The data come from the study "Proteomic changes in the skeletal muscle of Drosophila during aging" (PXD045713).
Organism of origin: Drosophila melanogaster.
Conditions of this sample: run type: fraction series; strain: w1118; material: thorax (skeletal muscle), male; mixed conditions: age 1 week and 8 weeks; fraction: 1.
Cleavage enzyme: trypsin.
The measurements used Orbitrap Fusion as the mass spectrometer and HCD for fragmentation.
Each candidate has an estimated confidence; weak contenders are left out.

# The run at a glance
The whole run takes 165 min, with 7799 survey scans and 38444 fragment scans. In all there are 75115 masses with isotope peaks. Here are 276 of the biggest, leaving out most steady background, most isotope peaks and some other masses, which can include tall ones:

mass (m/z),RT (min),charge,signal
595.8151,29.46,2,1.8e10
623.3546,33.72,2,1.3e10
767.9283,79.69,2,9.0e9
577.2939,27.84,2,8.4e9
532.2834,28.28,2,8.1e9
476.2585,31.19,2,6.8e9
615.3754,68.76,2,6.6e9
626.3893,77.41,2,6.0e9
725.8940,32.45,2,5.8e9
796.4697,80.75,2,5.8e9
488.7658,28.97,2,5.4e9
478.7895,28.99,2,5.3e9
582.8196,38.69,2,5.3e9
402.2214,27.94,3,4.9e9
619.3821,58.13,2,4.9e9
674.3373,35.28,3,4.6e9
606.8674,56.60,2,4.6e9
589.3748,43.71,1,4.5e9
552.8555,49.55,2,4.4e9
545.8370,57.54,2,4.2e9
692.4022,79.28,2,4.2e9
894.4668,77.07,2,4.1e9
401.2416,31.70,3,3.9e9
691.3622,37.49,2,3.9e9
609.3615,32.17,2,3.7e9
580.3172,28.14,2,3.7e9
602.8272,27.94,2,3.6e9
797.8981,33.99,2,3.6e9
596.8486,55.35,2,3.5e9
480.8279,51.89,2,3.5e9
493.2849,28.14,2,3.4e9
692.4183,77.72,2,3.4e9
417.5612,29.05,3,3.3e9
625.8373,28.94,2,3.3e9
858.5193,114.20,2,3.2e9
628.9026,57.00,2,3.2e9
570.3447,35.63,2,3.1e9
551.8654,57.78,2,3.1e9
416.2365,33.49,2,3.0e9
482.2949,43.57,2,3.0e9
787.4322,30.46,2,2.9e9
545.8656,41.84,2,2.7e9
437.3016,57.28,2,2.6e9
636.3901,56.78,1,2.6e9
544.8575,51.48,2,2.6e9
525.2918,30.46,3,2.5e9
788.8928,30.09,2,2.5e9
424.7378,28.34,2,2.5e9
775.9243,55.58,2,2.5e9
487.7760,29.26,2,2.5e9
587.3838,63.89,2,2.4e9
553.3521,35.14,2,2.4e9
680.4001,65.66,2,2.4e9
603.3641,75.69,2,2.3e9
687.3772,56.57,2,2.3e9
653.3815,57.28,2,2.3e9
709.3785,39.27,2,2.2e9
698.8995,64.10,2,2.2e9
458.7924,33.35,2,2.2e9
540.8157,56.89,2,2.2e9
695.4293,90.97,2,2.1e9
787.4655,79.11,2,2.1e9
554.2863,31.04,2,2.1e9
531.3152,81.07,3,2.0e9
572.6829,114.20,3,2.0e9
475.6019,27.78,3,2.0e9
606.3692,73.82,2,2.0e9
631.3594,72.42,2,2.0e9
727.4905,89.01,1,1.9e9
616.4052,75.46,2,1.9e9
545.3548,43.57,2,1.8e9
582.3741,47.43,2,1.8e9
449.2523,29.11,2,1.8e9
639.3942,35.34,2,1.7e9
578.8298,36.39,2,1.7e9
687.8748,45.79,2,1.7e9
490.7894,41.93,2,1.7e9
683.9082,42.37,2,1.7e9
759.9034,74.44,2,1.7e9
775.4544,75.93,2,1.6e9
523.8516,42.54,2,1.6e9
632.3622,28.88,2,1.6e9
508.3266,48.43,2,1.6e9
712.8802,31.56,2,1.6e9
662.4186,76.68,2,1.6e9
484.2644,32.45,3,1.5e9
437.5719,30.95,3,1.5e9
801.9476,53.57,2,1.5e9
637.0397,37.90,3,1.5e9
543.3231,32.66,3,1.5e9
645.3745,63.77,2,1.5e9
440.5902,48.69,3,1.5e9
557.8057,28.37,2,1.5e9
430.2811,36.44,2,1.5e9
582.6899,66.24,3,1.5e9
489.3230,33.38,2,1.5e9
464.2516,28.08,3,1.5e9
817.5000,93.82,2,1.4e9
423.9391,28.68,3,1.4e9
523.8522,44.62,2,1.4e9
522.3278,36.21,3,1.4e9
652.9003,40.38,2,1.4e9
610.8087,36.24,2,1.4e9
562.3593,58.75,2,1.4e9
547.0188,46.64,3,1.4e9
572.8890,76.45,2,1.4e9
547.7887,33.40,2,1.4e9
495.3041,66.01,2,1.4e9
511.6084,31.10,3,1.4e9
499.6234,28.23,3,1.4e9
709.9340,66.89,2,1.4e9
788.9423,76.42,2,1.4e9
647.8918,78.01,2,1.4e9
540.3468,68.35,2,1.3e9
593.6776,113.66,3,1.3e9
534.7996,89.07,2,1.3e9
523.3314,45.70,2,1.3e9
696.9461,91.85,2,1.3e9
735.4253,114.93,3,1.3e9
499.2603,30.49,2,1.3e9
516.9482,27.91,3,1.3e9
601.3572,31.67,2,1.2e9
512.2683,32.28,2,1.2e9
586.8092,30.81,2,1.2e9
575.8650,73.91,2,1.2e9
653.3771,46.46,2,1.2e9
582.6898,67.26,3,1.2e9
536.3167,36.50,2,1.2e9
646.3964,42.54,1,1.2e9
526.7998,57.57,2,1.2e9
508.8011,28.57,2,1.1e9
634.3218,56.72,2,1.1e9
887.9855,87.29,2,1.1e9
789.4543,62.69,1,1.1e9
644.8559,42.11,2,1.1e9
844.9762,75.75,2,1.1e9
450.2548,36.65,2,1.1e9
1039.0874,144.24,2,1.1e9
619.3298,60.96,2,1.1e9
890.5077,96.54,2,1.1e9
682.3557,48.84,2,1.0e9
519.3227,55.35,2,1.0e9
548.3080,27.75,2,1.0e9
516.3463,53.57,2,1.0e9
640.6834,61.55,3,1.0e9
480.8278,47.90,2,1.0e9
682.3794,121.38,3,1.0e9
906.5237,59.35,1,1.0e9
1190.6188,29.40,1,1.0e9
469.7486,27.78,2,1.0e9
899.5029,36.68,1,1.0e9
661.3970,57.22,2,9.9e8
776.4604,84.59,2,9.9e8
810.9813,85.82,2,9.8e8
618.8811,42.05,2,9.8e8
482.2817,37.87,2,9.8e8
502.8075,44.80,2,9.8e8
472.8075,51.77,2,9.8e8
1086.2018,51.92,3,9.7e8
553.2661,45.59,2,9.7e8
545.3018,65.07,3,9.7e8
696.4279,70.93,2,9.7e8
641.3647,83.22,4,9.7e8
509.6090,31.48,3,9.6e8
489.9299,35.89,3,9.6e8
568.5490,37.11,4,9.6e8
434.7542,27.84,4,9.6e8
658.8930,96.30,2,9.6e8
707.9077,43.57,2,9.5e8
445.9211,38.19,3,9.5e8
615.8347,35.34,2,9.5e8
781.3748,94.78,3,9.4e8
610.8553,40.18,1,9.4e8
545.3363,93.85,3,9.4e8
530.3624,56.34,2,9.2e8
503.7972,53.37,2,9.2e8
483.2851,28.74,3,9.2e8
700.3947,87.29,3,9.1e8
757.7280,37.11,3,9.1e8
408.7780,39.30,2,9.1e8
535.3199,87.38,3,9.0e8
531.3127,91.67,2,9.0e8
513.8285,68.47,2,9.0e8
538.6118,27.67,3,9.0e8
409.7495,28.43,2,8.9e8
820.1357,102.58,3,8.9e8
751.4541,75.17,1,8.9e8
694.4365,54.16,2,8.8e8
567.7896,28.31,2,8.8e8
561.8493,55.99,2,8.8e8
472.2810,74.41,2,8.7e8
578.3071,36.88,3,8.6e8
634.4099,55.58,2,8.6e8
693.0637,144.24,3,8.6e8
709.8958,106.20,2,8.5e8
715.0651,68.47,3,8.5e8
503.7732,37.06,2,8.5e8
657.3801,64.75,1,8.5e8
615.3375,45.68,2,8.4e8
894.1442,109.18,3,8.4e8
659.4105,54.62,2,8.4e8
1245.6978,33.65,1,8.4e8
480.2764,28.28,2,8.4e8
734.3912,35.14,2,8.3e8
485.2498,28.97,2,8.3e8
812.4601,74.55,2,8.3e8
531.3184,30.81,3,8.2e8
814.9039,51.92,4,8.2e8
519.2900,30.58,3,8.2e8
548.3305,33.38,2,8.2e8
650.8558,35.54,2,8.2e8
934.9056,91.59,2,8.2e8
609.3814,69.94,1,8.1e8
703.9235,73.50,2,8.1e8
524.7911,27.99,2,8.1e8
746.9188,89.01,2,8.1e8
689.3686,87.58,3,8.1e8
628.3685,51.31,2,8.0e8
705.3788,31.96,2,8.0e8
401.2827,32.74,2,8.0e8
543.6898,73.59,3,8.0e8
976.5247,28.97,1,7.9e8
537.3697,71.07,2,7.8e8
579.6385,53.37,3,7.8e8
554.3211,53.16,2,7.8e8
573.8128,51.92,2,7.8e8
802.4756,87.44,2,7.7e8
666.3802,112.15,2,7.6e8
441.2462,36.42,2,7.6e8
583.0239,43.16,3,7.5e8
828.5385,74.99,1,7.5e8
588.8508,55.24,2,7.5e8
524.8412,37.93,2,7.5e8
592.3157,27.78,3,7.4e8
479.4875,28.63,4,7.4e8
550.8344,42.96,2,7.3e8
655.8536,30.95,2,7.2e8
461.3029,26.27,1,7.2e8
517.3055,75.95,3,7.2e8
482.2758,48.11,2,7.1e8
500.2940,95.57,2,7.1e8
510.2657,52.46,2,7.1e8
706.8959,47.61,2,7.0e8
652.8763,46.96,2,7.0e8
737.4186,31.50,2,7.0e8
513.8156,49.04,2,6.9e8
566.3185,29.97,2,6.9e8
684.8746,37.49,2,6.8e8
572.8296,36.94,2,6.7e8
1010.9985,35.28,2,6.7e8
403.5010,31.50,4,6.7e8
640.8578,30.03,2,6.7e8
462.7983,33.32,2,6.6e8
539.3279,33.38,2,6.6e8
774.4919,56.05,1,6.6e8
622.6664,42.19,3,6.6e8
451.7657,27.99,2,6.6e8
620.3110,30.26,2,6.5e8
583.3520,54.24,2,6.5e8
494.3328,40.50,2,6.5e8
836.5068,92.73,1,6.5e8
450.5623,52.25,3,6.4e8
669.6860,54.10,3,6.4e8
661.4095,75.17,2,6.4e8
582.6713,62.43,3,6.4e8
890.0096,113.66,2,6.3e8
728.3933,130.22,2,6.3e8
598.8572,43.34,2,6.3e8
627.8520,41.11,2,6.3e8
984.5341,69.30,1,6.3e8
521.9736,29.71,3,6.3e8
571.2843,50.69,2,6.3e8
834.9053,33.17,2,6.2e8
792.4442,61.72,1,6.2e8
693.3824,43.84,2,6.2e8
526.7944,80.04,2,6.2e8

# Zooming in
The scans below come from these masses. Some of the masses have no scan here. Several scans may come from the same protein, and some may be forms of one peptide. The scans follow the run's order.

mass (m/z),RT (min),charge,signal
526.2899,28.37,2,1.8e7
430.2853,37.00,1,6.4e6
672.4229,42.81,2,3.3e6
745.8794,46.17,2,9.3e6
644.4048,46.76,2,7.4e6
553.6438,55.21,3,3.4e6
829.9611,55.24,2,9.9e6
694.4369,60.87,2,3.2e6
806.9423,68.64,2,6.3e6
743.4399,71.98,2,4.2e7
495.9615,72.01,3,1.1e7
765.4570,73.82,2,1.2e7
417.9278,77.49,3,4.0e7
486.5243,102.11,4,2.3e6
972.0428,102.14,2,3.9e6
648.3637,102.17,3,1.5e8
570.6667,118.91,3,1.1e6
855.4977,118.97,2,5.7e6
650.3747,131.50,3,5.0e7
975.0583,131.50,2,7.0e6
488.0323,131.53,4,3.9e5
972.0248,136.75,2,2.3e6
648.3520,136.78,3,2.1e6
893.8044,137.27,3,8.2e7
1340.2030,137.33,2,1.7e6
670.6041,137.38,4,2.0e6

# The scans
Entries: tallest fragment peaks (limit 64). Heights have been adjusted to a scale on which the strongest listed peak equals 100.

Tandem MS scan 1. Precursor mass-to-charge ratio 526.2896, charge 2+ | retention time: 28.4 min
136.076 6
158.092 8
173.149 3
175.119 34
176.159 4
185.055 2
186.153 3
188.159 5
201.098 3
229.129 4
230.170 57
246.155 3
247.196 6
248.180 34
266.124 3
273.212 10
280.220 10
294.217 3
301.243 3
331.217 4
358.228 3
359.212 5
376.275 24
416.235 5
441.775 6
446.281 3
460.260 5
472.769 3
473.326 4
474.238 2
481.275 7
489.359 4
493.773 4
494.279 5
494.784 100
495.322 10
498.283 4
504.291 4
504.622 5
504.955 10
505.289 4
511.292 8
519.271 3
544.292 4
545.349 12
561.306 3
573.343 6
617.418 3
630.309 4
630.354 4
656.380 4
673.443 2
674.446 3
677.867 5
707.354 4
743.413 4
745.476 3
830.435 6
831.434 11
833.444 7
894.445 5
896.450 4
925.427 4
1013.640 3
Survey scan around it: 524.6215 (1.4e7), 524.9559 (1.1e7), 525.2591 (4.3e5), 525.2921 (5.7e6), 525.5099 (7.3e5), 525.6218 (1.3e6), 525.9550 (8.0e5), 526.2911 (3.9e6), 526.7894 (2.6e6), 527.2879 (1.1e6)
Marked peaks: 175.119 y1, 246.155 y2, 358.228 b1, 544.292 b3, 707.354 b4, 158.092 y1-17, 229.129 y2-17, 136.076 Y immonium, 230.170 tag ion
Putative peptide: [TMT6plex]-QGEYVAR (prob. 0.60)

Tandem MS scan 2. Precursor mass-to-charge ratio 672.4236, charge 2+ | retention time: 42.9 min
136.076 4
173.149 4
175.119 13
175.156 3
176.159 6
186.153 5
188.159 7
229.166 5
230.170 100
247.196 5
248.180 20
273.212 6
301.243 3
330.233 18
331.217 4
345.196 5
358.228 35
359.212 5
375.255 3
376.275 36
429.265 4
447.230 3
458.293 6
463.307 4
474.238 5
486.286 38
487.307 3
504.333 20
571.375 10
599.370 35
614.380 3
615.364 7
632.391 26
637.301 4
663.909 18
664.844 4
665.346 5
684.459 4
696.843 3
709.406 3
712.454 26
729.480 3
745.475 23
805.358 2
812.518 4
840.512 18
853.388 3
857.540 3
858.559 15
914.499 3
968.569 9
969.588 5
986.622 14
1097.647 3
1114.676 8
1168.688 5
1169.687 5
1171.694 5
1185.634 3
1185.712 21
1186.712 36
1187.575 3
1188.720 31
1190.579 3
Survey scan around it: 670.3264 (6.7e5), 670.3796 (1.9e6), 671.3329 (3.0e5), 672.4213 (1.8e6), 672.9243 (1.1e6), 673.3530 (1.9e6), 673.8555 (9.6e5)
Marked peaks: 376.275 y1, 504.333 y2, 632.391 y3, 745.475 y4, 858.559 y5, 986.622 y6, 358.228 b1, 486.286 b2, 599.370 b3, 712.454 b4, 840.512 b5, 968.569 b6, 487.307 y2-17, 614.380 y3-18, 615.364 y3-17, 969.588 y6-17, 330.233 a1, 458.293 a2, 571.375 a3, 684.459 a4, 812.518 a5, 663.909 p-17(2+), 230.170 tag ion
Putative peptide: [TMT6plex]-QQLLQQK[TMT6plex] (prob. 0.75); [TMT6plex]-QQILQQK[TMT6plex] (prob. 0.25)
The sequence fits with Ile and with Leu.

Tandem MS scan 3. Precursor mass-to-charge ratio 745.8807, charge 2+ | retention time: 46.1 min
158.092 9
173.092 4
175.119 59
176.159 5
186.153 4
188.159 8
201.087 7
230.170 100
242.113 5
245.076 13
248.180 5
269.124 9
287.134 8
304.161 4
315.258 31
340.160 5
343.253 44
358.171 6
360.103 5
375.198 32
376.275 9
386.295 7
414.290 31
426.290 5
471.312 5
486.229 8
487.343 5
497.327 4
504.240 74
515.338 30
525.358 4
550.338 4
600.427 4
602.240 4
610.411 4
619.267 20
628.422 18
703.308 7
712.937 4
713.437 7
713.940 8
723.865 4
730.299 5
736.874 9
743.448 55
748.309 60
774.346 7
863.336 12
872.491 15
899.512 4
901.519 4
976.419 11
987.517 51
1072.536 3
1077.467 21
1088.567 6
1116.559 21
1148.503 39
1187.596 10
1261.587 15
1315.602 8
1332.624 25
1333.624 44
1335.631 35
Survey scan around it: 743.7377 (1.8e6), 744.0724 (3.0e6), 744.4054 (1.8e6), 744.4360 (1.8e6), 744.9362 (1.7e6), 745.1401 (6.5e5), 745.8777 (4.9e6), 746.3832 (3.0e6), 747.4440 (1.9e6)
Marked peaks: 175.119 y1, 304.161 y2, 375.198 y3, 504.240 y4, 619.267 y5, 748.309 y6, 863.336 y7, 976.419 y8, 1077.467 y9, 1148.503 y10, 343.253 b1, 414.290 b2, 515.338 b3, 628.422 b4, 743.448 b5, 872.491 b6, 987.517 b7, 1116.559 b8, 1187.596 b9, 158.092 y1-17, 287.134 y2-17, 358.171 y3-17, 486.229 y4-18, 602.240 y5-17, 730.299 y6-18, 497.327 b3-18, 610.411 b4-18, 315.258 a1, 386.295 a2, 487.343 a3, 600.427 a4, 1088.567 a8, 736.874 p-18(2+), 173.092 int AT, 201.087 int EA, 245.076 int DE, 360.103 int DED, 230.170 tag ion
Putative peptide: [TMT6plex]-LATLDEDEAER (prob. 0.99)

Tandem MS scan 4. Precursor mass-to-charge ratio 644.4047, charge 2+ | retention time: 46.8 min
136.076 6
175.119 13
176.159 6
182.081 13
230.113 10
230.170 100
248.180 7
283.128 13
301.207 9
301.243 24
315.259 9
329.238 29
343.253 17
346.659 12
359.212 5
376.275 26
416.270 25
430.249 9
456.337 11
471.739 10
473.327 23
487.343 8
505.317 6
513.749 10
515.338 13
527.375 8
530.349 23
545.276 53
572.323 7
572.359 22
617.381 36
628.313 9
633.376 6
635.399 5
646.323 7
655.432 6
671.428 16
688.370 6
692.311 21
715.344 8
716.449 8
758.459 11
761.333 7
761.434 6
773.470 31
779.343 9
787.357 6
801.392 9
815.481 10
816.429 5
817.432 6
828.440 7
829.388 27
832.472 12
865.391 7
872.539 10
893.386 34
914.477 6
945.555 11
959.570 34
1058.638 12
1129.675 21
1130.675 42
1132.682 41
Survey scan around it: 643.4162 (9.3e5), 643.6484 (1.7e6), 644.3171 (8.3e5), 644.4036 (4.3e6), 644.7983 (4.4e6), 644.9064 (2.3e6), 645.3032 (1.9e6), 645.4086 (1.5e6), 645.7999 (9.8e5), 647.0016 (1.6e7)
Marked peaks: 376.275 y1, 505.317 y2, 633.376 y3, 761.434 y4, 832.472 y5, 945.555 y6, 343.253 b1, 456.337 b2, 527.375 b3, 655.432 b4, 315.259 a1, 635.399 p-18(2+), 230.170 tag ion
Putative peptide: [TMT6plex]-LLAQQEK[TMT6plex] (prob. 0.90)

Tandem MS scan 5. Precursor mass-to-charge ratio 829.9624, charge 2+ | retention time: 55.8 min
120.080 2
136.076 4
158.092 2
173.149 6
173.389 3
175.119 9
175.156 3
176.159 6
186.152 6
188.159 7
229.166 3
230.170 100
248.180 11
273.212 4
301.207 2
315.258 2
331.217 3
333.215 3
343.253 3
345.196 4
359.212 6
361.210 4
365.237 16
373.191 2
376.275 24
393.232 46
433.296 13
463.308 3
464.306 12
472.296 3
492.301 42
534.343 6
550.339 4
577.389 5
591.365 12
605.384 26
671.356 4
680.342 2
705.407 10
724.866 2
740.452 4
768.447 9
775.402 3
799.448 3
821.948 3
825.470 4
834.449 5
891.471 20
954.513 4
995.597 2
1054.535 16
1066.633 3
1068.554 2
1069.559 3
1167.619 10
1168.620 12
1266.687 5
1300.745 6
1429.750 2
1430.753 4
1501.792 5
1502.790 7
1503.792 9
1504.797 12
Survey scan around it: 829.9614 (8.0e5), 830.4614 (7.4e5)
Marked peaks: 376.275 y1, 433.296 y2, 534.343 y3, 591.365 y4, 705.407 y5, 834.449 y6, 891.471 y7, 1054.535 y8, 1167.619 y9, 1266.687 y10, 393.232 b1, 492.301 b2, 605.384 b3, 768.447 b4, 825.470 b5, 954.513 b6, 1068.554 b7, 365.237 a1, 464.306 a2, 577.389 a3, 740.452 a4, 136.076 Y immonium, 230.170 tag ion, 1069.559 b7+i, 1168.620 y9+i
Putative peptide: [TMT6plex]-YVLYGENGTGK[TMT6plex] (prob. 0.99)

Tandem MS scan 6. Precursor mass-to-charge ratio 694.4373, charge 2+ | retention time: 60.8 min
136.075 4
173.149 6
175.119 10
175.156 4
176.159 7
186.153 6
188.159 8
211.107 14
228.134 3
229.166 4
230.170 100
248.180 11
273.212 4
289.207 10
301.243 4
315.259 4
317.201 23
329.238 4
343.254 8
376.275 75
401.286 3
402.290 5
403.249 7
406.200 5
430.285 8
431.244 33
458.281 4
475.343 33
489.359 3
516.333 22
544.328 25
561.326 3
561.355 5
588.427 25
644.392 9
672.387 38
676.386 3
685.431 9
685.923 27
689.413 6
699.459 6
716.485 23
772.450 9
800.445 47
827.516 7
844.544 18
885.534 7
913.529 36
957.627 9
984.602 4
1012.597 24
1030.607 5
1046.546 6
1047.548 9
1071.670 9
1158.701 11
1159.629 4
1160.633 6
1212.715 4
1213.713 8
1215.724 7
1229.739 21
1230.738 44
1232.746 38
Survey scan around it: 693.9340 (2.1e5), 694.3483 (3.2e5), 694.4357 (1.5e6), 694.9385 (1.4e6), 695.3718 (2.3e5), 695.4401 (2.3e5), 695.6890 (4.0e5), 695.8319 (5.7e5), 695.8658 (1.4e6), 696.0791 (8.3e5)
Marked peaks: 376.275 y1, 475.343 y2, 588.427 y3, 716.485 y4, 844.544 y5, 957.627 y6, 1071.670 y7, 317.201 b1, 431.244 b2, 544.328 b3, 672.387 b4, 800.445 b5, 913.529 b6, 1012.597 b7, 699.459 y4-17, 827.516 y5-17, 289.207 a1, 403.249 a2, 516.333 a3, 644.392 a4, 772.450 a5, 885.534 a6, 984.602 a7, 685.431 p-18(2+), 685.923 p-17(2+), 228.134 int NL, 230.170 tag ion
Putative peptide: [TMT6plex]-SNLQQLVK[TMT6plex] (prob. 0.99)

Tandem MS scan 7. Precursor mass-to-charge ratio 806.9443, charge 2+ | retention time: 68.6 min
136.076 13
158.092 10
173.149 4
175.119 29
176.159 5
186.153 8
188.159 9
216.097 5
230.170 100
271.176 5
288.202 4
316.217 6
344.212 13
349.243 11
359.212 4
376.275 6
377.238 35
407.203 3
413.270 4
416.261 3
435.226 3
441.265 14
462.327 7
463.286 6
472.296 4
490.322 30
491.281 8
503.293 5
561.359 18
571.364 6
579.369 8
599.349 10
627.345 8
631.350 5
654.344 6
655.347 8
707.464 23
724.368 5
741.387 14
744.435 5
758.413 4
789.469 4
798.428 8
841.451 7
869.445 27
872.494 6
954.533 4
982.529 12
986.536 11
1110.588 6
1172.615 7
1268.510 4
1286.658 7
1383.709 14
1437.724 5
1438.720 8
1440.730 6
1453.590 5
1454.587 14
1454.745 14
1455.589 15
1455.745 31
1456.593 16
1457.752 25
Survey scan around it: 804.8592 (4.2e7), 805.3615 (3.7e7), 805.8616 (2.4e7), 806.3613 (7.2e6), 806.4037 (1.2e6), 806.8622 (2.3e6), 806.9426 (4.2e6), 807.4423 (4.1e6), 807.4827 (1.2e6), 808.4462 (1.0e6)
Marked peaks: 175.119 y1, 288.202 y2, 416.261 y3, 503.293 y4, 631.350 y5, 744.435 y6, 872.494 y7, 986.536 y8, 1172.615 y9, 1286.658 y10, 441.265 b2, 627.345 b3, 741.387 b4, 869.445 b5, 982.529 b6, 1110.588 b7, 158.092 y1-17, 271.176 y2-17, 413.270 a2, 599.349 a3, 841.451 a5, 954.533 a6, 798.428 p-17(2+), 230.170 tag ion
Putative peptide: [TMT6plex]-PNWNQIQSQLR (prob. 0.99)

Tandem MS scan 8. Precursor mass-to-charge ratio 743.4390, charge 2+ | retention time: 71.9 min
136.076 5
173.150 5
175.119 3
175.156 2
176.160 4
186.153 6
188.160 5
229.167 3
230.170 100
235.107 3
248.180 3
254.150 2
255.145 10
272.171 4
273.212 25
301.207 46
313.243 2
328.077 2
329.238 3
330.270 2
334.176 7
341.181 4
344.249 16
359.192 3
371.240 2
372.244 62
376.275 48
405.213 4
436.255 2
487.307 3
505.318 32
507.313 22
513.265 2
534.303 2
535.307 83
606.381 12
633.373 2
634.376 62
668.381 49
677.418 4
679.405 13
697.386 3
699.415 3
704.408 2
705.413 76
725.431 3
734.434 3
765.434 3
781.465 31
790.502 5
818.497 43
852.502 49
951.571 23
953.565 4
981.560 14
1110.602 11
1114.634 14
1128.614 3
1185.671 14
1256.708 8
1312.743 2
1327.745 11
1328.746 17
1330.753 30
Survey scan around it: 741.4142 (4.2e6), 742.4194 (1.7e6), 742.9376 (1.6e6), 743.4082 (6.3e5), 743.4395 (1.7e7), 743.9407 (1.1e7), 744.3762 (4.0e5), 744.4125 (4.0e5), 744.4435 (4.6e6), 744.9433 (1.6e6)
Marked peaks: 376.275 y1, 505.318 y2, 668.381 y3, 781.465 y4, 852.502 y5, 951.571 y6, 1114.634 y7, 1185.671 y8, 301.207 b1, 372.244 b2, 535.307 b3, 634.376 b4, 705.413 b5, 818.497 b6, 981.560 b7, 1110.602 b8, 487.307 y2-18, 273.212 a1, 344.249 a2, 507.313 a3, 606.381 a4, 677.418 a5, 790.502 a6, 953.565 a7, 734.434 p-18(2+), 235.107 int AY, 334.176 int AYV, 405.213 int AYVA, 136.076 Y immonium, 230.170 tag ion
Putative peptide: [TMT6plex]-AAYVALYEK[TMT6plex] (prob. 0.99)

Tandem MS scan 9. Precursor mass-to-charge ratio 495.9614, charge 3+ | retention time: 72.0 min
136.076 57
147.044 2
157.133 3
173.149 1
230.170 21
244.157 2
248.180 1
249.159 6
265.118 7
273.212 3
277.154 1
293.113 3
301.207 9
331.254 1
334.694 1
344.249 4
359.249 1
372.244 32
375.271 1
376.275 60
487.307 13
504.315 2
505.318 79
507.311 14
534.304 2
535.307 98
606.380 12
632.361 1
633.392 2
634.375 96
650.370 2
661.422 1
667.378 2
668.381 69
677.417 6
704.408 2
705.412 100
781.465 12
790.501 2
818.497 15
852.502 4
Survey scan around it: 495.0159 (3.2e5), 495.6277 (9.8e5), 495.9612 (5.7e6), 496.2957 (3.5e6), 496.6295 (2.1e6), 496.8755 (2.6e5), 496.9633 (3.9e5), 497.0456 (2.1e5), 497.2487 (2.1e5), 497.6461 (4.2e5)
The same neutral mass as scan 8, at another charge and at about the same time. The peaks in common include that scan's b4, b5, b6, y1, y2, y3, y4 and y5.
Marked peaks: 376.275 y1, 505.318 y2, 668.381 y3, 334.694 y3(2+), 781.465 y4, 852.502 y5, 301.207 b1, 372.244 b2, 535.307 b3, 634.375 b4, 705.412 b5, 818.497 b6, 359.249 y1-17, 487.307 y2-18, 244.157 y2-18(2+), 650.370 y3-18, 273.212 a1, 344.249 a2, 507.311 a3, 606.380 a4, 677.417 a5, 790.501 a6, 249.159 int LY-28, 265.118 int YE-28, 277.154 int LY, 293.113 int YE, 136.076 Y immonium, 230.170 tag ion
Putative peptide: [TMT6plex]-AAYVALYEK[TMT6plex] (prob. 0.99)

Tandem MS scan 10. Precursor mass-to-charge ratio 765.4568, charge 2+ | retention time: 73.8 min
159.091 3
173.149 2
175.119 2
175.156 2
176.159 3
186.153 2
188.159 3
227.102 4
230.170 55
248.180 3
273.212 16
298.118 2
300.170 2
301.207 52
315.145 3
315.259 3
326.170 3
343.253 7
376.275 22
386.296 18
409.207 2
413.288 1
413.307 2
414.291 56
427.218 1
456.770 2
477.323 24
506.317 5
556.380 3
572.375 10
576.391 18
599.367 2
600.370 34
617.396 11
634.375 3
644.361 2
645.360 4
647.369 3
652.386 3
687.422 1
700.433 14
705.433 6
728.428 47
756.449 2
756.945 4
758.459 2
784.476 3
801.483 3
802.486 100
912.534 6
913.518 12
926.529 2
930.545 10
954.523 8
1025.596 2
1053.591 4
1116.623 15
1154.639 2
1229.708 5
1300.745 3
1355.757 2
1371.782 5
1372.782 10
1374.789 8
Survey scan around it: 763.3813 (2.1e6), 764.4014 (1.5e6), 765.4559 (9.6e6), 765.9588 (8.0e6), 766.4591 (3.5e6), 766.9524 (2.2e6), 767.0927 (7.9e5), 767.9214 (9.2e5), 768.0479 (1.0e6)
Marked peaks: 376.275 y1, 477.323 y2, 576.391 y3, 705.433 y4, 802.486 y5, 930.545 y6, 1116.623 y7, 1229.708 y8, 301.207 b1, 414.291 b2, 600.370 b3, 728.428 b4, 954.523 b6, 1053.591 b7, 1154.639 b8, 687.422 y4-18, 784.476 y5-18, 912.534 y6-18, 913.518 y6-17, 456.770 y6-18(2+), 273.212 a1, 386.296 a2, 572.375 a3, 700.433 a4, 926.529 a6, 1025.596 a7, 756.449 p-18(2+), 756.945 p-17(2+), 227.102 int PE, 300.170 int IW, 315.145 int WQ, 326.170 int PEV, 427.218 int PEVT, 159.091 W immonium, 230.170 tag ion
Putative peptide: [TMT6plex]-AIWQPEVTK[TMT6plex] (prob. 0.99)

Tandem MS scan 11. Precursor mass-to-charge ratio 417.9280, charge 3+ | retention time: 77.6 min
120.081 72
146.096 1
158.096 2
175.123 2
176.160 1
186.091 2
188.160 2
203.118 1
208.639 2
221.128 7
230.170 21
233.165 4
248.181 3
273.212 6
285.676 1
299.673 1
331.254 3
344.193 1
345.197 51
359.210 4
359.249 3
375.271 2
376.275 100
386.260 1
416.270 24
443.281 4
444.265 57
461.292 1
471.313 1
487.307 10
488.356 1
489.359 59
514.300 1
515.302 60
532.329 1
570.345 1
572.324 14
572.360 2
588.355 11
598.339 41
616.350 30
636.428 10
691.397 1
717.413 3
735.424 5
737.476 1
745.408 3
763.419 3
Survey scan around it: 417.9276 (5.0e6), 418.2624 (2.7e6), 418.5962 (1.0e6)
Marked peaks: 376.275 y1, 489.359 y2, 636.428 y3, 737.476 y4, 345.197 b1, 444.265 b2, 515.302 b3, 616.350 b4, 763.419 b5, 359.249 y1-17, 598.339 b4-18, 745.408 b5-18, 416.270 a2, 487.307 a3, 588.355 a4, 735.424 a5, 120.081 F immonium, 230.170 tag ion
Putative peptide: [TMT6plex]-DVATFLK[TMT6plex] (prob. 0.99)

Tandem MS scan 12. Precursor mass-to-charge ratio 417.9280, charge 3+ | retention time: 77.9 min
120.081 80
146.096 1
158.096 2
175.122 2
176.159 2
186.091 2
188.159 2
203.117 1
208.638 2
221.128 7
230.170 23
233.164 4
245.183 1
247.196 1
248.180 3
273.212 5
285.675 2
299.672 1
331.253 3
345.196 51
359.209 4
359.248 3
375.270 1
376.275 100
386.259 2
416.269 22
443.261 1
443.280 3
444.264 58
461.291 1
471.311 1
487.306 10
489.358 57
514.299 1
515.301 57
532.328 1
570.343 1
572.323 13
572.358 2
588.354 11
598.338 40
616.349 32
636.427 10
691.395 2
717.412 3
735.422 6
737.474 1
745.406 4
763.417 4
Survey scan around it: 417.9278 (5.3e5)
Same precursor as scan 11 and at about the same time. Recurring here: scan 11's b2, b3, b4, b5, y1, y2, y3 and y4.
Marked peaks: 376.275 y1, 489.358 y2, 245.183 y2(2+), 636.427 y3, 737.474 y4, 345.196 b1, 444.264 b2, 515.301 b3, 616.349 b4, 763.417 b5, 359.248 y1-17, 598.338 b4-18, 745.406 b5-18, 416.269 a2, 487.306 a3, 588.354 a4, 735.422 a5, 120.081 F immonium, 230.170 tag ion
Putative peptide: [TMT6plex]-DVATFLK[TMT6plex] (prob. 0.99)

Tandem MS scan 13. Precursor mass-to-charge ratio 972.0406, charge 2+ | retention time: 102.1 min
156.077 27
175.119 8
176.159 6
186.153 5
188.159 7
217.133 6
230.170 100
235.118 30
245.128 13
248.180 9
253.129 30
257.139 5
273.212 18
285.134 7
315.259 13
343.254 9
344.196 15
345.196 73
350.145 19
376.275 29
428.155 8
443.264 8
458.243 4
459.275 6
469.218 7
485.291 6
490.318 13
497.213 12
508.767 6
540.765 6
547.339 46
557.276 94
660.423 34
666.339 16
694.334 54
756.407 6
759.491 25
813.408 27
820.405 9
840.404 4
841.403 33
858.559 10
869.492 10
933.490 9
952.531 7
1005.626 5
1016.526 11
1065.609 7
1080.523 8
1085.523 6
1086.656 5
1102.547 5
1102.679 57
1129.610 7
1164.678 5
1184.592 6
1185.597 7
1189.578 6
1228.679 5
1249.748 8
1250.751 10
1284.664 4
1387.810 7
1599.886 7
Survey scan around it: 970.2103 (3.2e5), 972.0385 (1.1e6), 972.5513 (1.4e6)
Marked peaks: 376.275 y1, 490.318 y2, 547.339 y3, 660.423 y4, 759.491 y5, 858.559 y6, 1005.626 y7, 1102.679 y8, 1249.748 y9, 345.196 b1, 557.276 b3, 694.334 b4, 841.403 b5, 1085.523 b7, 1184.592 b8, 666.339 a4, 813.408 a5, 217.133 int FP-28, 245.128 int FP, 257.139 int HF-28, 285.134 int HF, 344.196 int PFV, 350.145 int PDH, 443.264 int PFVV, 497.213 int PDHF, 230.170 tag ion, 1185.597 b8+i, 1250.751 y9+i
Putative peptide: [TMT6plex]-DPDHFPFVVLGNK[TMT6plex] (prob. 0.99)

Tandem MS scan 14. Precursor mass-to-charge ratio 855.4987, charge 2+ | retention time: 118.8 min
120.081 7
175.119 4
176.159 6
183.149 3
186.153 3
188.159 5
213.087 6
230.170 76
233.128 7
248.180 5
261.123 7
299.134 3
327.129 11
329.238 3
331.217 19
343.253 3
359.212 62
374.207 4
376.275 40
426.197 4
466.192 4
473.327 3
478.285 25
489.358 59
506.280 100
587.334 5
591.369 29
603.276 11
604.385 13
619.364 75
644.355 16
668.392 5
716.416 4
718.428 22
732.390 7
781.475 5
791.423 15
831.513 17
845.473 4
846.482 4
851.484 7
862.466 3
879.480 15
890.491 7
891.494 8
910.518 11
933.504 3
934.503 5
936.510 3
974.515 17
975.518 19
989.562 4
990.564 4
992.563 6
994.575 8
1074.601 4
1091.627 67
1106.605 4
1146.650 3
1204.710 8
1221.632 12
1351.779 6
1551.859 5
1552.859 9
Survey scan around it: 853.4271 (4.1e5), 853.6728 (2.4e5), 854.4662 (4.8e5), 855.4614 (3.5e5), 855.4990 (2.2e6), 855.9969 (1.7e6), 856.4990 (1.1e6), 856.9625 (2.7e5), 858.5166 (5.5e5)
Marked peaks: 376.275 y1, 489.358 y2, 604.385 y3, 718.428 y4, 831.513 y5, 994.575 y6, 1091.627 y7, 1204.710 y8, 1351.779 y9, 359.212 b1, 506.280 b2, 619.364 b3, 716.416 b4, 879.480 b5, 992.563 b6, 1106.605 b7, 1221.632 b8, 1074.601 y7-17, 331.217 a1, 478.285 a2, 591.369 a3, 851.484 a5, 846.482 p-18(2+), 233.128 int PY-28, 261.123 int PY, 374.207 int LPY, 603.276 int PYLND, 120.081 F immonium, 230.170 tag ion
Putative peptide: [TMT6plex]-EFLPYLNDLK[TMT6plex] (prob. 0.99)

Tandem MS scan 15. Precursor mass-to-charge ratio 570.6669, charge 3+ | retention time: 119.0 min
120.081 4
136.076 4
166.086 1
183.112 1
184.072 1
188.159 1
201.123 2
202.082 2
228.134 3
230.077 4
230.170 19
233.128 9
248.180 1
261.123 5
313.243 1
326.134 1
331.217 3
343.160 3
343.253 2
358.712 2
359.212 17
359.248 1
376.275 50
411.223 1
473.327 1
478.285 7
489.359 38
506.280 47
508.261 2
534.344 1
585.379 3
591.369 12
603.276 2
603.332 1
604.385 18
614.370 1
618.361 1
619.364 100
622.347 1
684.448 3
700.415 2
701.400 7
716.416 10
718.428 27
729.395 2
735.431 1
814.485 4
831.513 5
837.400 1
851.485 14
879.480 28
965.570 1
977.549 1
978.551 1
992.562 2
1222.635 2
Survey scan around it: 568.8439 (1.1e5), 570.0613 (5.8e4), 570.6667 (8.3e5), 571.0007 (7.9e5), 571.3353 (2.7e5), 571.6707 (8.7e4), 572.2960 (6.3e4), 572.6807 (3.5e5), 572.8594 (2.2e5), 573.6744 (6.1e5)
The same neutral mass as scan 14, at another charge and at about the same time. The peaks in common include that scan's b4, b5, b6, y1, y2, y3, y4 and y5.
Marked peaks: 376.275 y1, 489.359 y2, 604.385 y3, 718.428 y4, 831.513 y5, 359.212 b1, 506.280 b2, 619.364 b3, 716.416 b4, 879.480 b5, 992.562 b6, 359.248 y1-17, 700.415 y4-18, 701.400 y4-17, 814.485 y5-17, 977.549 y6-17, 331.217 a1, 478.285 a2, 591.369 a3, 851.485 a5, 202.082 int ND-28, 228.134 int LN, 230.077 int ND, 233.128 int PY-28, 261.123 int PY, 343.160 int LND, 603.276 int PYLND, 120.081 F immonium, 136.076 Y immonium, 230.170 tag ion, 978.551 y6-17+i
Putative peptide: [TMT6plex]-EFLPYLNDLK[TMT6plex] (prob. 0.99)

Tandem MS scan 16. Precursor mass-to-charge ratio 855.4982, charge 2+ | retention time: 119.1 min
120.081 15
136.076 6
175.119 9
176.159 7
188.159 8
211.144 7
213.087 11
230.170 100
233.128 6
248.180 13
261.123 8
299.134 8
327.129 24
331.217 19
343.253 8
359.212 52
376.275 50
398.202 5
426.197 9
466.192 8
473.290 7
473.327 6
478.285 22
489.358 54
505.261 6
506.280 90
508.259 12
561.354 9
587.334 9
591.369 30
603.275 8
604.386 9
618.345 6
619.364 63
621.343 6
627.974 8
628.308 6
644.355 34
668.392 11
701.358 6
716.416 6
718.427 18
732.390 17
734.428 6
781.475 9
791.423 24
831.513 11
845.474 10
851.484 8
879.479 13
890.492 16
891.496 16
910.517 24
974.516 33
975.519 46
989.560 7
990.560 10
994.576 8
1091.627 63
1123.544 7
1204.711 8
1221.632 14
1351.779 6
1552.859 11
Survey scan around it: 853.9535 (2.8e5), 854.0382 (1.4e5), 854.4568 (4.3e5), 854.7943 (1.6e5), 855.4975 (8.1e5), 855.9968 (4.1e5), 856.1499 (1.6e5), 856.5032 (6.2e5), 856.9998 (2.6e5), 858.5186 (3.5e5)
Same precursor as scan 14 and at about the same time. The peaks in common include scan 14's y2, y3, y4, y5, y6, y7, y8 and y9.
Marked peaks: 376.275 y1, 489.358 y2, 604.386 y3, 718.427 y4, 831.513 y5, 994.576 y6, 1091.627 y7, 1204.711 y8, 1351.779 y9, 359.212 b1, 506.280 b2, 619.364 b3, 716.416 b4, 879.479 b5, 1221.632 b8, 331.217 a1, 478.285 a2, 591.369 a3, 851.484 a5, 211.144 int LP, 233.128 int PY-28, 261.123 int PY, 603.275 int PYLND, 120.081 F immonium, 136.076 Y immonium, 230.170 tag ion
Putative peptide: [TMT6plex]-EFLPYLNDLK[TMT6plex] (prob. 0.99)

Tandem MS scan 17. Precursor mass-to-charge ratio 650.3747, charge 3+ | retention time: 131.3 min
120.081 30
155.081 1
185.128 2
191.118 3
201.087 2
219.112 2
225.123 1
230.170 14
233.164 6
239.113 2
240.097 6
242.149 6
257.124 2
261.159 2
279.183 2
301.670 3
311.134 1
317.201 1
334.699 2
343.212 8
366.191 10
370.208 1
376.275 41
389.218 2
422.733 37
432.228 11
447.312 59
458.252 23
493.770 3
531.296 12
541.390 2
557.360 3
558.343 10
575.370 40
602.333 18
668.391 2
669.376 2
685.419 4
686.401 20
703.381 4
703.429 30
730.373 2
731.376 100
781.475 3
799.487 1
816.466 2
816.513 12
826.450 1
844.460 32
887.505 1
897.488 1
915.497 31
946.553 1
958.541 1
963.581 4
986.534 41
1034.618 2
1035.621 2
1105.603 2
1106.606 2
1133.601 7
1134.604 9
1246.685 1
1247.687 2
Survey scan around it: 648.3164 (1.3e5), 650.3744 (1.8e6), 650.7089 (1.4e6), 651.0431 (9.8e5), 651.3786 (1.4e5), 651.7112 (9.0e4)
Marked peaks: 376.275 y1, 447.312 y2, 575.370 y3, 703.429 y4, 816.513 y5, 963.581 y6, 1034.618 y7, 317.201 b1, 432.228 b2, 531.296 b3, 602.333 b4, 731.376 b5, 844.460 b6, 915.497 b7, 986.534 b8, 1133.601 b9, 1246.685 b10, 557.360 y3-18, 558.343 y3-17, 685.419 y4-18, 686.401 y4-17, 799.487 y5-17, 946.553 y6-17, 826.450 b6-18, 897.488 b7-18, 703.381 a5, 816.466 a6, 887.505 a7, 958.541 a8, 1105.603 a9, 185.128 int LA, 191.118 int AF-28, 201.087 int AE, 219.112 int AF, 233.164 int FL-28, 242.149 int LQ, 257.124 int QQ, 261.159 int FL, 370.208 int LQQ, 389.218 int FLQ, 120.081 F immonium, 230.170 tag ion, 1035.621 y7+i, 1106.606 a9+i, 1134.604 b9+i, 1247.687 b10+i
Putative peptide: [TMT6plex]-SDVAELAAFLQQAK[TMT6plex] (prob. 0.99)

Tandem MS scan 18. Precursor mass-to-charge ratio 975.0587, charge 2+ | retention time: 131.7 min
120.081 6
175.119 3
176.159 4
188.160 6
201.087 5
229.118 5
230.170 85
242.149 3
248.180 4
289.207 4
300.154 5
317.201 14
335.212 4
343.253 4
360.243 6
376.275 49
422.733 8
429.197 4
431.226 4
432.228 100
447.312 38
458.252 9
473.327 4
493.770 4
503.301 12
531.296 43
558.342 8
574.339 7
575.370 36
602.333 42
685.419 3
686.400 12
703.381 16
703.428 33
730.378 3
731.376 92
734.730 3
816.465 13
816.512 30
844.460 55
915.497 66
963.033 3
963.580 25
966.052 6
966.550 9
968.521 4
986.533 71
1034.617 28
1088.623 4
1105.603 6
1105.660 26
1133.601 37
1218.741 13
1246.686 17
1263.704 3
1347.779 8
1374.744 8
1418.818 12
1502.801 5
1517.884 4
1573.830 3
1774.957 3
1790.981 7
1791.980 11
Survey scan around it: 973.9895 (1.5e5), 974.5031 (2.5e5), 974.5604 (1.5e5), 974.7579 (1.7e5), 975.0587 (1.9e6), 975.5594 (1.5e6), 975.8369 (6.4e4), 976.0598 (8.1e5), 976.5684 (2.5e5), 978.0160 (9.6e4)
Same neutral mass as scan 17, in a different charge state and at about the same time. Shared peaks include that scan's b10, y1, y2, y3, y4, y5, y6 and y7.
Marked peaks: 376.275 y1, 447.312 y2, 575.370 y3, 703.428 y4, 816.512 y5, 963.580 y6, 1034.617 y7, 1105.660 y8, 1218.741 y9, 1347.779 y10, 1418.818 y11, 1517.884 y12, 317.201 b1, 432.228 b2, 531.296 b3, 602.333 b4, 731.376 b5, 844.460 b6, 915.497 b7, 986.533 b8, 1133.601 b9, 1246.686 b10, 1374.744 b11, 1502.801 b12, 1573.830 b13, 558.342 y3-17, 685.419 y4-18, 686.400 y4-17, 1088.623 y8-17, 968.521 b8-18, 289.207 a1, 503.301 a3, 574.339 a4, 703.381 a5, 816.465 a6, 1105.603 a9, 966.052 p-18(2+), 966.550 p-17(2+), 201.087 int AE, 242.149 int LQ, 300.154 int VAE, 120.081 F immonium, 230.170 tag ion
Putative peptide: [TMT6plex]-SDVAELAAFLQQAK[TMT6plex] (prob. 0.99)

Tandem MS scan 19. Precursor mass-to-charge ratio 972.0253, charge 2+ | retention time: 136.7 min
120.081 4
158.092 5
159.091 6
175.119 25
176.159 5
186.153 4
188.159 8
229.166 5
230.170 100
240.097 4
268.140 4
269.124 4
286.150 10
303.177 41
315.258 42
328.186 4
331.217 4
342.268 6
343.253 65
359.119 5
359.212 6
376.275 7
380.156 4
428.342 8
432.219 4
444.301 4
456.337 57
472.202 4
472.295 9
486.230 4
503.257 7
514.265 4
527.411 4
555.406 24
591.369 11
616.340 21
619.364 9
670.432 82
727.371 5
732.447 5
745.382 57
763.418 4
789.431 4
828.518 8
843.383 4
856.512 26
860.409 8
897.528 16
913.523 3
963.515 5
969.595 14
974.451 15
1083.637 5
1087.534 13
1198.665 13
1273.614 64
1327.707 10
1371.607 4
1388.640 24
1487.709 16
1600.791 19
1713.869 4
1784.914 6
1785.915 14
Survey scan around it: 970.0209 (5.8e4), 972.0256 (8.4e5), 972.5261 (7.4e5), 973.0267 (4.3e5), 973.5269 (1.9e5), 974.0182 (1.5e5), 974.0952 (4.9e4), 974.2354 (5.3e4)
Marked peaks: 175.119 y1, 303.177 y2, 432.219 y3, 503.257 y4, 616.340 y5, 745.382 y6, 860.409 y7, 974.451 y8, 1087.534 y9, 1273.614 y10, 1388.640 y11, 1487.709 y12, 1600.791 y13, 343.253 b1, 456.337 b2, 555.406 b3, 670.432 b4, 856.512 b5, 969.595 b6, 1083.637 b7, 1198.665 b8, 1327.707 b9, 158.092 y1-17, 286.150 y2-17, 486.230 y4-17, 727.371 y6-18, 843.383 y7-17, 1371.607 y11-17, 315.258 a1, 428.342 a2, 527.411 a3, 828.518 a5, 963.515 p-17(2+), 328.186 int LVD, 359.119 int NDE, 472.202 int INDE, 514.265 int LVDW, 159.091 W immonium, 230.170 tag ion
Putative peptide: [TMT6plex]-ILVDWINDELAEQR (prob. 0.99)

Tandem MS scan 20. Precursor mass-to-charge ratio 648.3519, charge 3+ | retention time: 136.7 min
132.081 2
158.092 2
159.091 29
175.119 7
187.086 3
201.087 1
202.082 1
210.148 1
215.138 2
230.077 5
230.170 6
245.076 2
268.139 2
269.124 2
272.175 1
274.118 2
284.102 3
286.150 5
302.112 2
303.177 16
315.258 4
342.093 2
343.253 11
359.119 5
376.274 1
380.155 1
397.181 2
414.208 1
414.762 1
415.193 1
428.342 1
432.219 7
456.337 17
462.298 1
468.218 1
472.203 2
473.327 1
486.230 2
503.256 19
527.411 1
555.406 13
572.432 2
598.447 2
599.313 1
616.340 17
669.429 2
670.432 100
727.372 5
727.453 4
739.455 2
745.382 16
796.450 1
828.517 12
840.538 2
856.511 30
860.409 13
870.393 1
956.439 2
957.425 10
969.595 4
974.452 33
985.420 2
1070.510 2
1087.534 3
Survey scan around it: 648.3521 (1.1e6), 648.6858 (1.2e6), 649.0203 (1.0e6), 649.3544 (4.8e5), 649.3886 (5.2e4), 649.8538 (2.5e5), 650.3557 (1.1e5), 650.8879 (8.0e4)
The same neutral mass as scan 19, at another charge and at about the same time. Recurring here: that scan's y2, y3, y4, y5, y6, y7, y8 and y9.
Marked peaks: 175.119 y1, 303.177 y2, 432.219 y3, 503.256 y4, 616.340 y5, 745.382 y6, 860.409 y7, 974.452 y8, 1087.534 y9, 343.253 b1, 456.337 b2, 555.406 b3, 670.432 b4, 856.511 b5, 969.595 b6, 158.092 y1-17, 286.150 y2-17, 414.208 y3-18, 415.193 y3-17, 486.230 y4-17, 599.313 y5-17, 727.372 y6-18, 956.439 y8-18, 957.425 y8-17, 1070.510 y9-17, 315.258 a1, 428.342 a2, 527.411 a3, 828.517 a5, 201.087 int AE, 202.082 int ND-28, 230.077 int ND, 245.076 int DE, 274.118 int DW-28, 302.112 int DW, 359.119 int NDE, 472.203 int INDE, 159.091 W immonium, 230.170 tag ion
Putative peptide: [TMT6plex]-ILVDWINDELAEQR (prob. 0.99)

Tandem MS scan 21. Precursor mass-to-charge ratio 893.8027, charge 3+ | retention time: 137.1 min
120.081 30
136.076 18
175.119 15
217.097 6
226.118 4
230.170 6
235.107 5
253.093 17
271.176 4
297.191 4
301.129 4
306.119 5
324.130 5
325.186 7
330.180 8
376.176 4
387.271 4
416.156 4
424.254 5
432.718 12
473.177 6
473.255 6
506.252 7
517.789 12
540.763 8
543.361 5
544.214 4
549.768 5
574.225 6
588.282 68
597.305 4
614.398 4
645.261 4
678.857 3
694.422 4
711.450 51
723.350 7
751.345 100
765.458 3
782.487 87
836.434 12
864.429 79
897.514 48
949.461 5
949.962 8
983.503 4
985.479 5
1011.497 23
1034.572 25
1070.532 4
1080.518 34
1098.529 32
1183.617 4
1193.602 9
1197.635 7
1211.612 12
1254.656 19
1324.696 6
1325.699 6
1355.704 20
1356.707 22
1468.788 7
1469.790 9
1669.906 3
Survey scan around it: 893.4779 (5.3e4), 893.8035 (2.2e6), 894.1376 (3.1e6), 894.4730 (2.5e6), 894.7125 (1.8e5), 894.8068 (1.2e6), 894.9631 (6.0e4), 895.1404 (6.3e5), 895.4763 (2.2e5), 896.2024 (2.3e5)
Marked peaks: 175.119 y1, 387.271 y3, 543.361 y5, 614.398 y6, 711.450 y7, 782.487 y8, 897.514 y9, 1034.572 y10, 517.789 y10(2+), 1197.635 y11, 1254.656 y12, 1355.704 y13, 1468.788 y14, 473.255 b3, 588.282 b4, 751.345 b5, 864.429 b6, 1011.497 b7, 1098.529 b8, 1211.612 b9, 1324.696 b10, 949.461 b15(2+), 271.176 y2-17, 694.422 y7-17, 765.458 y8-17, 1080.518 b8-18, 1193.602 b9-18, 723.350 a5, 836.434 a6, 983.503 a7, 1070.532 a8, 1183.617 a9, 217.097 int FS-18, 226.118 int PAG, 235.107 int FS, 253.093 int HD, 301.129 int YH, 324.130 int HDA, 325.186 int PAGV, 416.156 int YHD, 424.254 int PAGVV, 473.177 int GYHD, 120.081 F immonium, 136.076 Y immonium, 230.170 tag ion, 949.962 b15(2+)+i, 1325.699 b10+i, 1356.707 y13+i, 1469.790 y14+i
Putative peptide: [TMT6plex]-GGEDYIFSLLTGYHDAPAGVVLR (prob. 0.99)

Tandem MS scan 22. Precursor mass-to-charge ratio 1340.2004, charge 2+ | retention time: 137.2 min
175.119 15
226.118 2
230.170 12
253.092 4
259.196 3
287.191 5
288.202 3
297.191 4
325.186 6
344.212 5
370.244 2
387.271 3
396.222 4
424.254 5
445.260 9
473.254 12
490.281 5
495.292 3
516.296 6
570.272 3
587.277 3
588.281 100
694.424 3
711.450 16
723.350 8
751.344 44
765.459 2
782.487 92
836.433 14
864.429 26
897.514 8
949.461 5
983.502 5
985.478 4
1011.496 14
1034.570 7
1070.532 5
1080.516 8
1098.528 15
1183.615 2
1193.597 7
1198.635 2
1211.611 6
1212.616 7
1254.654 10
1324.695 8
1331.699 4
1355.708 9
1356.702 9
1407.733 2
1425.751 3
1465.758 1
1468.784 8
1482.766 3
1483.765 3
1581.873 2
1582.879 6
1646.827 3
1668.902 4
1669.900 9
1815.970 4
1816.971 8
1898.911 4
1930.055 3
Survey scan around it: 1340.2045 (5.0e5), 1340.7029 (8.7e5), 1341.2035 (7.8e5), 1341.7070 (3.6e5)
Same neutral mass as scan 21, in a different charge state and at about the same time. Recurring here: scan 21's y3, y7, y8, y9, y10, y12, y13 and y14.
Marked peaks: 175.119 y1, 288.202 y2, 387.271 y3, 711.450 y7, 782.487 y8, 897.514 y9, 1034.570 y10, 1254.654 y12, 1355.708 y13, 1468.784 y14, 1581.873 y15, 1668.902 y16, 1815.970 y17, 287.191 b1, 344.212 b2, 473.254 b3, 588.281 b4, 751.344 b5, 864.429 b6, 1011.496 b7, 1098.528 b8, 1211.611 b9, 1324.695 b10, 1425.751 b11, 1482.766 b12, 949.461 b15(2+), 370.244 y3-17, 694.424 y7-17, 765.459 y8-17, 570.272 b4-18, 1080.516 b8-18, 1193.597 b9-18, 1407.733 b11-18, 259.196 a1, 445.260 a3, 723.350 a5, 836.433 a6, 983.502 a7, 1070.532 a8, 1183.615 a9, 226.118 int PAG, 253.092 int HD, 325.186 int PAGV, 424.254 int PAGVV, 230.170 tag ion, 1212.616 b9+i, 1356.702 y13+i, 1483.765 b12+i, 1816.971 y17+i
Putative peptide: [TMT6plex]-GGEDYIFSLLTGYHDAPAGVVLR (prob. 0.99)

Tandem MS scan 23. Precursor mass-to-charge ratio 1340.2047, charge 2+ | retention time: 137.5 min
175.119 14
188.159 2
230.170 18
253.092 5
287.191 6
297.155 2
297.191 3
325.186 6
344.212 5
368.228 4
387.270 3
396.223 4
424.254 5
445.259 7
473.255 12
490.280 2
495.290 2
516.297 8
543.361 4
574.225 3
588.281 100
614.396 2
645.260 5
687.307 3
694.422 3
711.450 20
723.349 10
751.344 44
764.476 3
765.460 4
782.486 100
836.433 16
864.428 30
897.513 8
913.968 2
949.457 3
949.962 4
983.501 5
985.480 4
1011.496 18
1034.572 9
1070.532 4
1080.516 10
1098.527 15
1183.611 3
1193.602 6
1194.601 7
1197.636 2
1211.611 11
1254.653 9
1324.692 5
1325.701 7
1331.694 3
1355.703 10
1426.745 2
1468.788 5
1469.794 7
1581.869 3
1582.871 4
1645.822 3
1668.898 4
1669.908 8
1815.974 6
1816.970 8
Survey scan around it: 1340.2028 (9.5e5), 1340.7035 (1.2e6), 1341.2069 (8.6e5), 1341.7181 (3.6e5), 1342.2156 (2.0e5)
Same neutral mass as scan 21, at another charge and at about the same time. Recurring here: that scan's y7, y8, y9, y10, y11, y12, y13 and y14.
Marked peaks: 175.119 y1, 387.270 y3, 543.361 y5, 614.396 y6, 711.450 y7, 782.486 y8, 897.513 y9, 1034.572 y10, 1197.636 y11, 1254.653 y12, 1355.703 y13, 1468.788 y14, 1581.869 y15, 1668.898 y16, 1815.974 y17, 287.191 b1, 344.212 b2, 473.255 b3, 588.281 b4, 751.344 b5, 864.428 b6, 1011.496 b7, 1098.527 b8, 1211.611 b9, 1324.692 b10, 1645.822 b13, 949.457 b15(2+), 694.422 y7-17, 765.460 y8-17, 1080.516 b8-18, 1193.602 b9-18, 445.259 a3, 723.349 a5, 836.433 a6, 983.501 a7, 1070.532 a8, 1183.611 a9, 1331.694 p-17(2+), 253.092 int HD, 297.155 int APAG, 325.186 int PAGV, 424.254 int PAGVV, 230.170 tag ion, 949.962 b15(2+)+i, 1194.601 b9-18+i, 1325.701 b10+i, 1469.794 y14+i, 1582.871 y15+i, 1816.970 y17+i
Putative peptide: [TMT6plex]-GGEDYIFSLLTGYHDAPAGVVLR (prob. 0.99)

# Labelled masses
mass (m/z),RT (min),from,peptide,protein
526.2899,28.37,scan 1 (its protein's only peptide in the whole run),[TMT6plex]-QGEYVAR (uncertain),"Ac76E, if the peptide is right (rests on one peptide)"
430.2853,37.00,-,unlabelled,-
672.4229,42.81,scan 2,[TMT6plex]-QQLLQQK[TMT6plex] (I or L uncertain),Vps39
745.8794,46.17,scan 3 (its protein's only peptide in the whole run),[TMT6plex]-LATLDEDEAER,RE01590p (Q9VL60) (rests on one peptide)
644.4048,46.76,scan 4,[TMT6plex]-LLAQQEK[TMT6plex],Vps39
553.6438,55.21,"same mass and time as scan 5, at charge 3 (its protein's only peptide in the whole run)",[TMT6plex]-YVLYGENGTGK[TMT6plex],mRpS29 (rests on one peptide)
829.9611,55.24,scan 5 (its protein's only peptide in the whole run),[TMT6plex]-YVLYGENGTGK[TMT6plex],mRpS29 (rests on one peptide)
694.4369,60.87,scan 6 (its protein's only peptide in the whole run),[TMT6plex]-SNLQQLVK[TMT6plex],Nepl9 (rests on one peptide)
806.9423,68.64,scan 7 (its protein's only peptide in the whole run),[TMT6plex]-PNWNQIQSQLR,Peptidyl-prolyl cis-trans isomerase (Q4V5H1) (rests on one peptide)
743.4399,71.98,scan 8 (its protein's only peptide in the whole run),[TMT6plex]-AAYVALYEK[TMT6plex],Acbp5 (rests on one peptide)
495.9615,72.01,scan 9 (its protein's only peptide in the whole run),[TMT6plex]-AAYVALYEK[TMT6plex],Acbp5 (rests on one peptide)
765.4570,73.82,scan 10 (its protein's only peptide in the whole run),[TMT6plex]-AIWQPEVTK[TMT6plex],MetRS (rests on one peptide)
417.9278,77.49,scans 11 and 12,[TMT6plex]-DVATFLK[TMT6plex],Cyt-c1
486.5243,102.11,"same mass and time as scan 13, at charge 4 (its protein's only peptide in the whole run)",[TMT6plex]-DPDHFPFVVLGNK[TMT6plex],Rab7 (rests on one peptide)
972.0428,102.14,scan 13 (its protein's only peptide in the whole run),[TMT6plex]-DPDHFPFVVLGNK[TMT6plex],Rab7 (rests on one peptide)
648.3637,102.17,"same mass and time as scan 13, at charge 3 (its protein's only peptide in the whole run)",[TMT6plex]-DPDHFPFVVLGNK[TMT6plex],Rab7 (rests on one peptide)
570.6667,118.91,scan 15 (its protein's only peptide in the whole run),[TMT6plex]-EFLPYLNDLK[TMT6plex],Elp1 (rests on one peptide)
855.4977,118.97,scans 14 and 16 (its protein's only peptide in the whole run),[TMT6plex]-EFLPYLNDLK[TMT6plex],Elp1 (rests on one peptide)
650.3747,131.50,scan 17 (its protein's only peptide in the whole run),[TMT6plex]-SDVAELAAFLQQAK[TMT6plex],Calcyclin-binding protein (Q9W3Y3) (rests on one peptide)
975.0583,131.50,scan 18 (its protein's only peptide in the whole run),[TMT6plex]-SDVAELAAFLQQAK[TMT6plex],Calcyclin-binding protein (Q9W3Y3) (rests on one peptide)
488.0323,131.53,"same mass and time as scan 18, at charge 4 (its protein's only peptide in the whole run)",[TMT6plex]-SDVAELAAFLQQAK[TMT6plex],Calcyclin-binding protein (Q9W3Y3) (rests on one peptide)
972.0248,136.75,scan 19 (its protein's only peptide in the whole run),[TMT6plex]-ILVDWINDELAEQR,parvin (rests on one peptide)
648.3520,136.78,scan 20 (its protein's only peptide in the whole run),[TMT6plex]-ILVDWINDELAEQR,parvin (rests on one peptide)
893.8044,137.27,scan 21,[TMT6plex]-GGEDYIFSLLTGYHDAPAGVVLR,Cyt-c1
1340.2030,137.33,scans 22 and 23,[TMT6plex]-GGEDYIFSLLTGYHDAPAGVVLR,Cyt-c1
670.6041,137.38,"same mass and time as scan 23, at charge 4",[TMT6plex]-GGEDYIFSLLTGYHDAPAGVVLR,Cyt-c1

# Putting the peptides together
- Scans 2 and 4: 2 peptides of Vacuolar protein sorting-associated protein 39 homolog (Vps39, Q9VEA2). These scans cover residues 332-338 and 635-641 of its 876 residues.
- Scans 11, 12, 21, 22 and 23: 2 peptides of Cytochrome c1, heme protein, mitochondrial (Cyt-c1, Q9VRL0). These scans cover residues 187-209 and 250-256 of its 307 residues.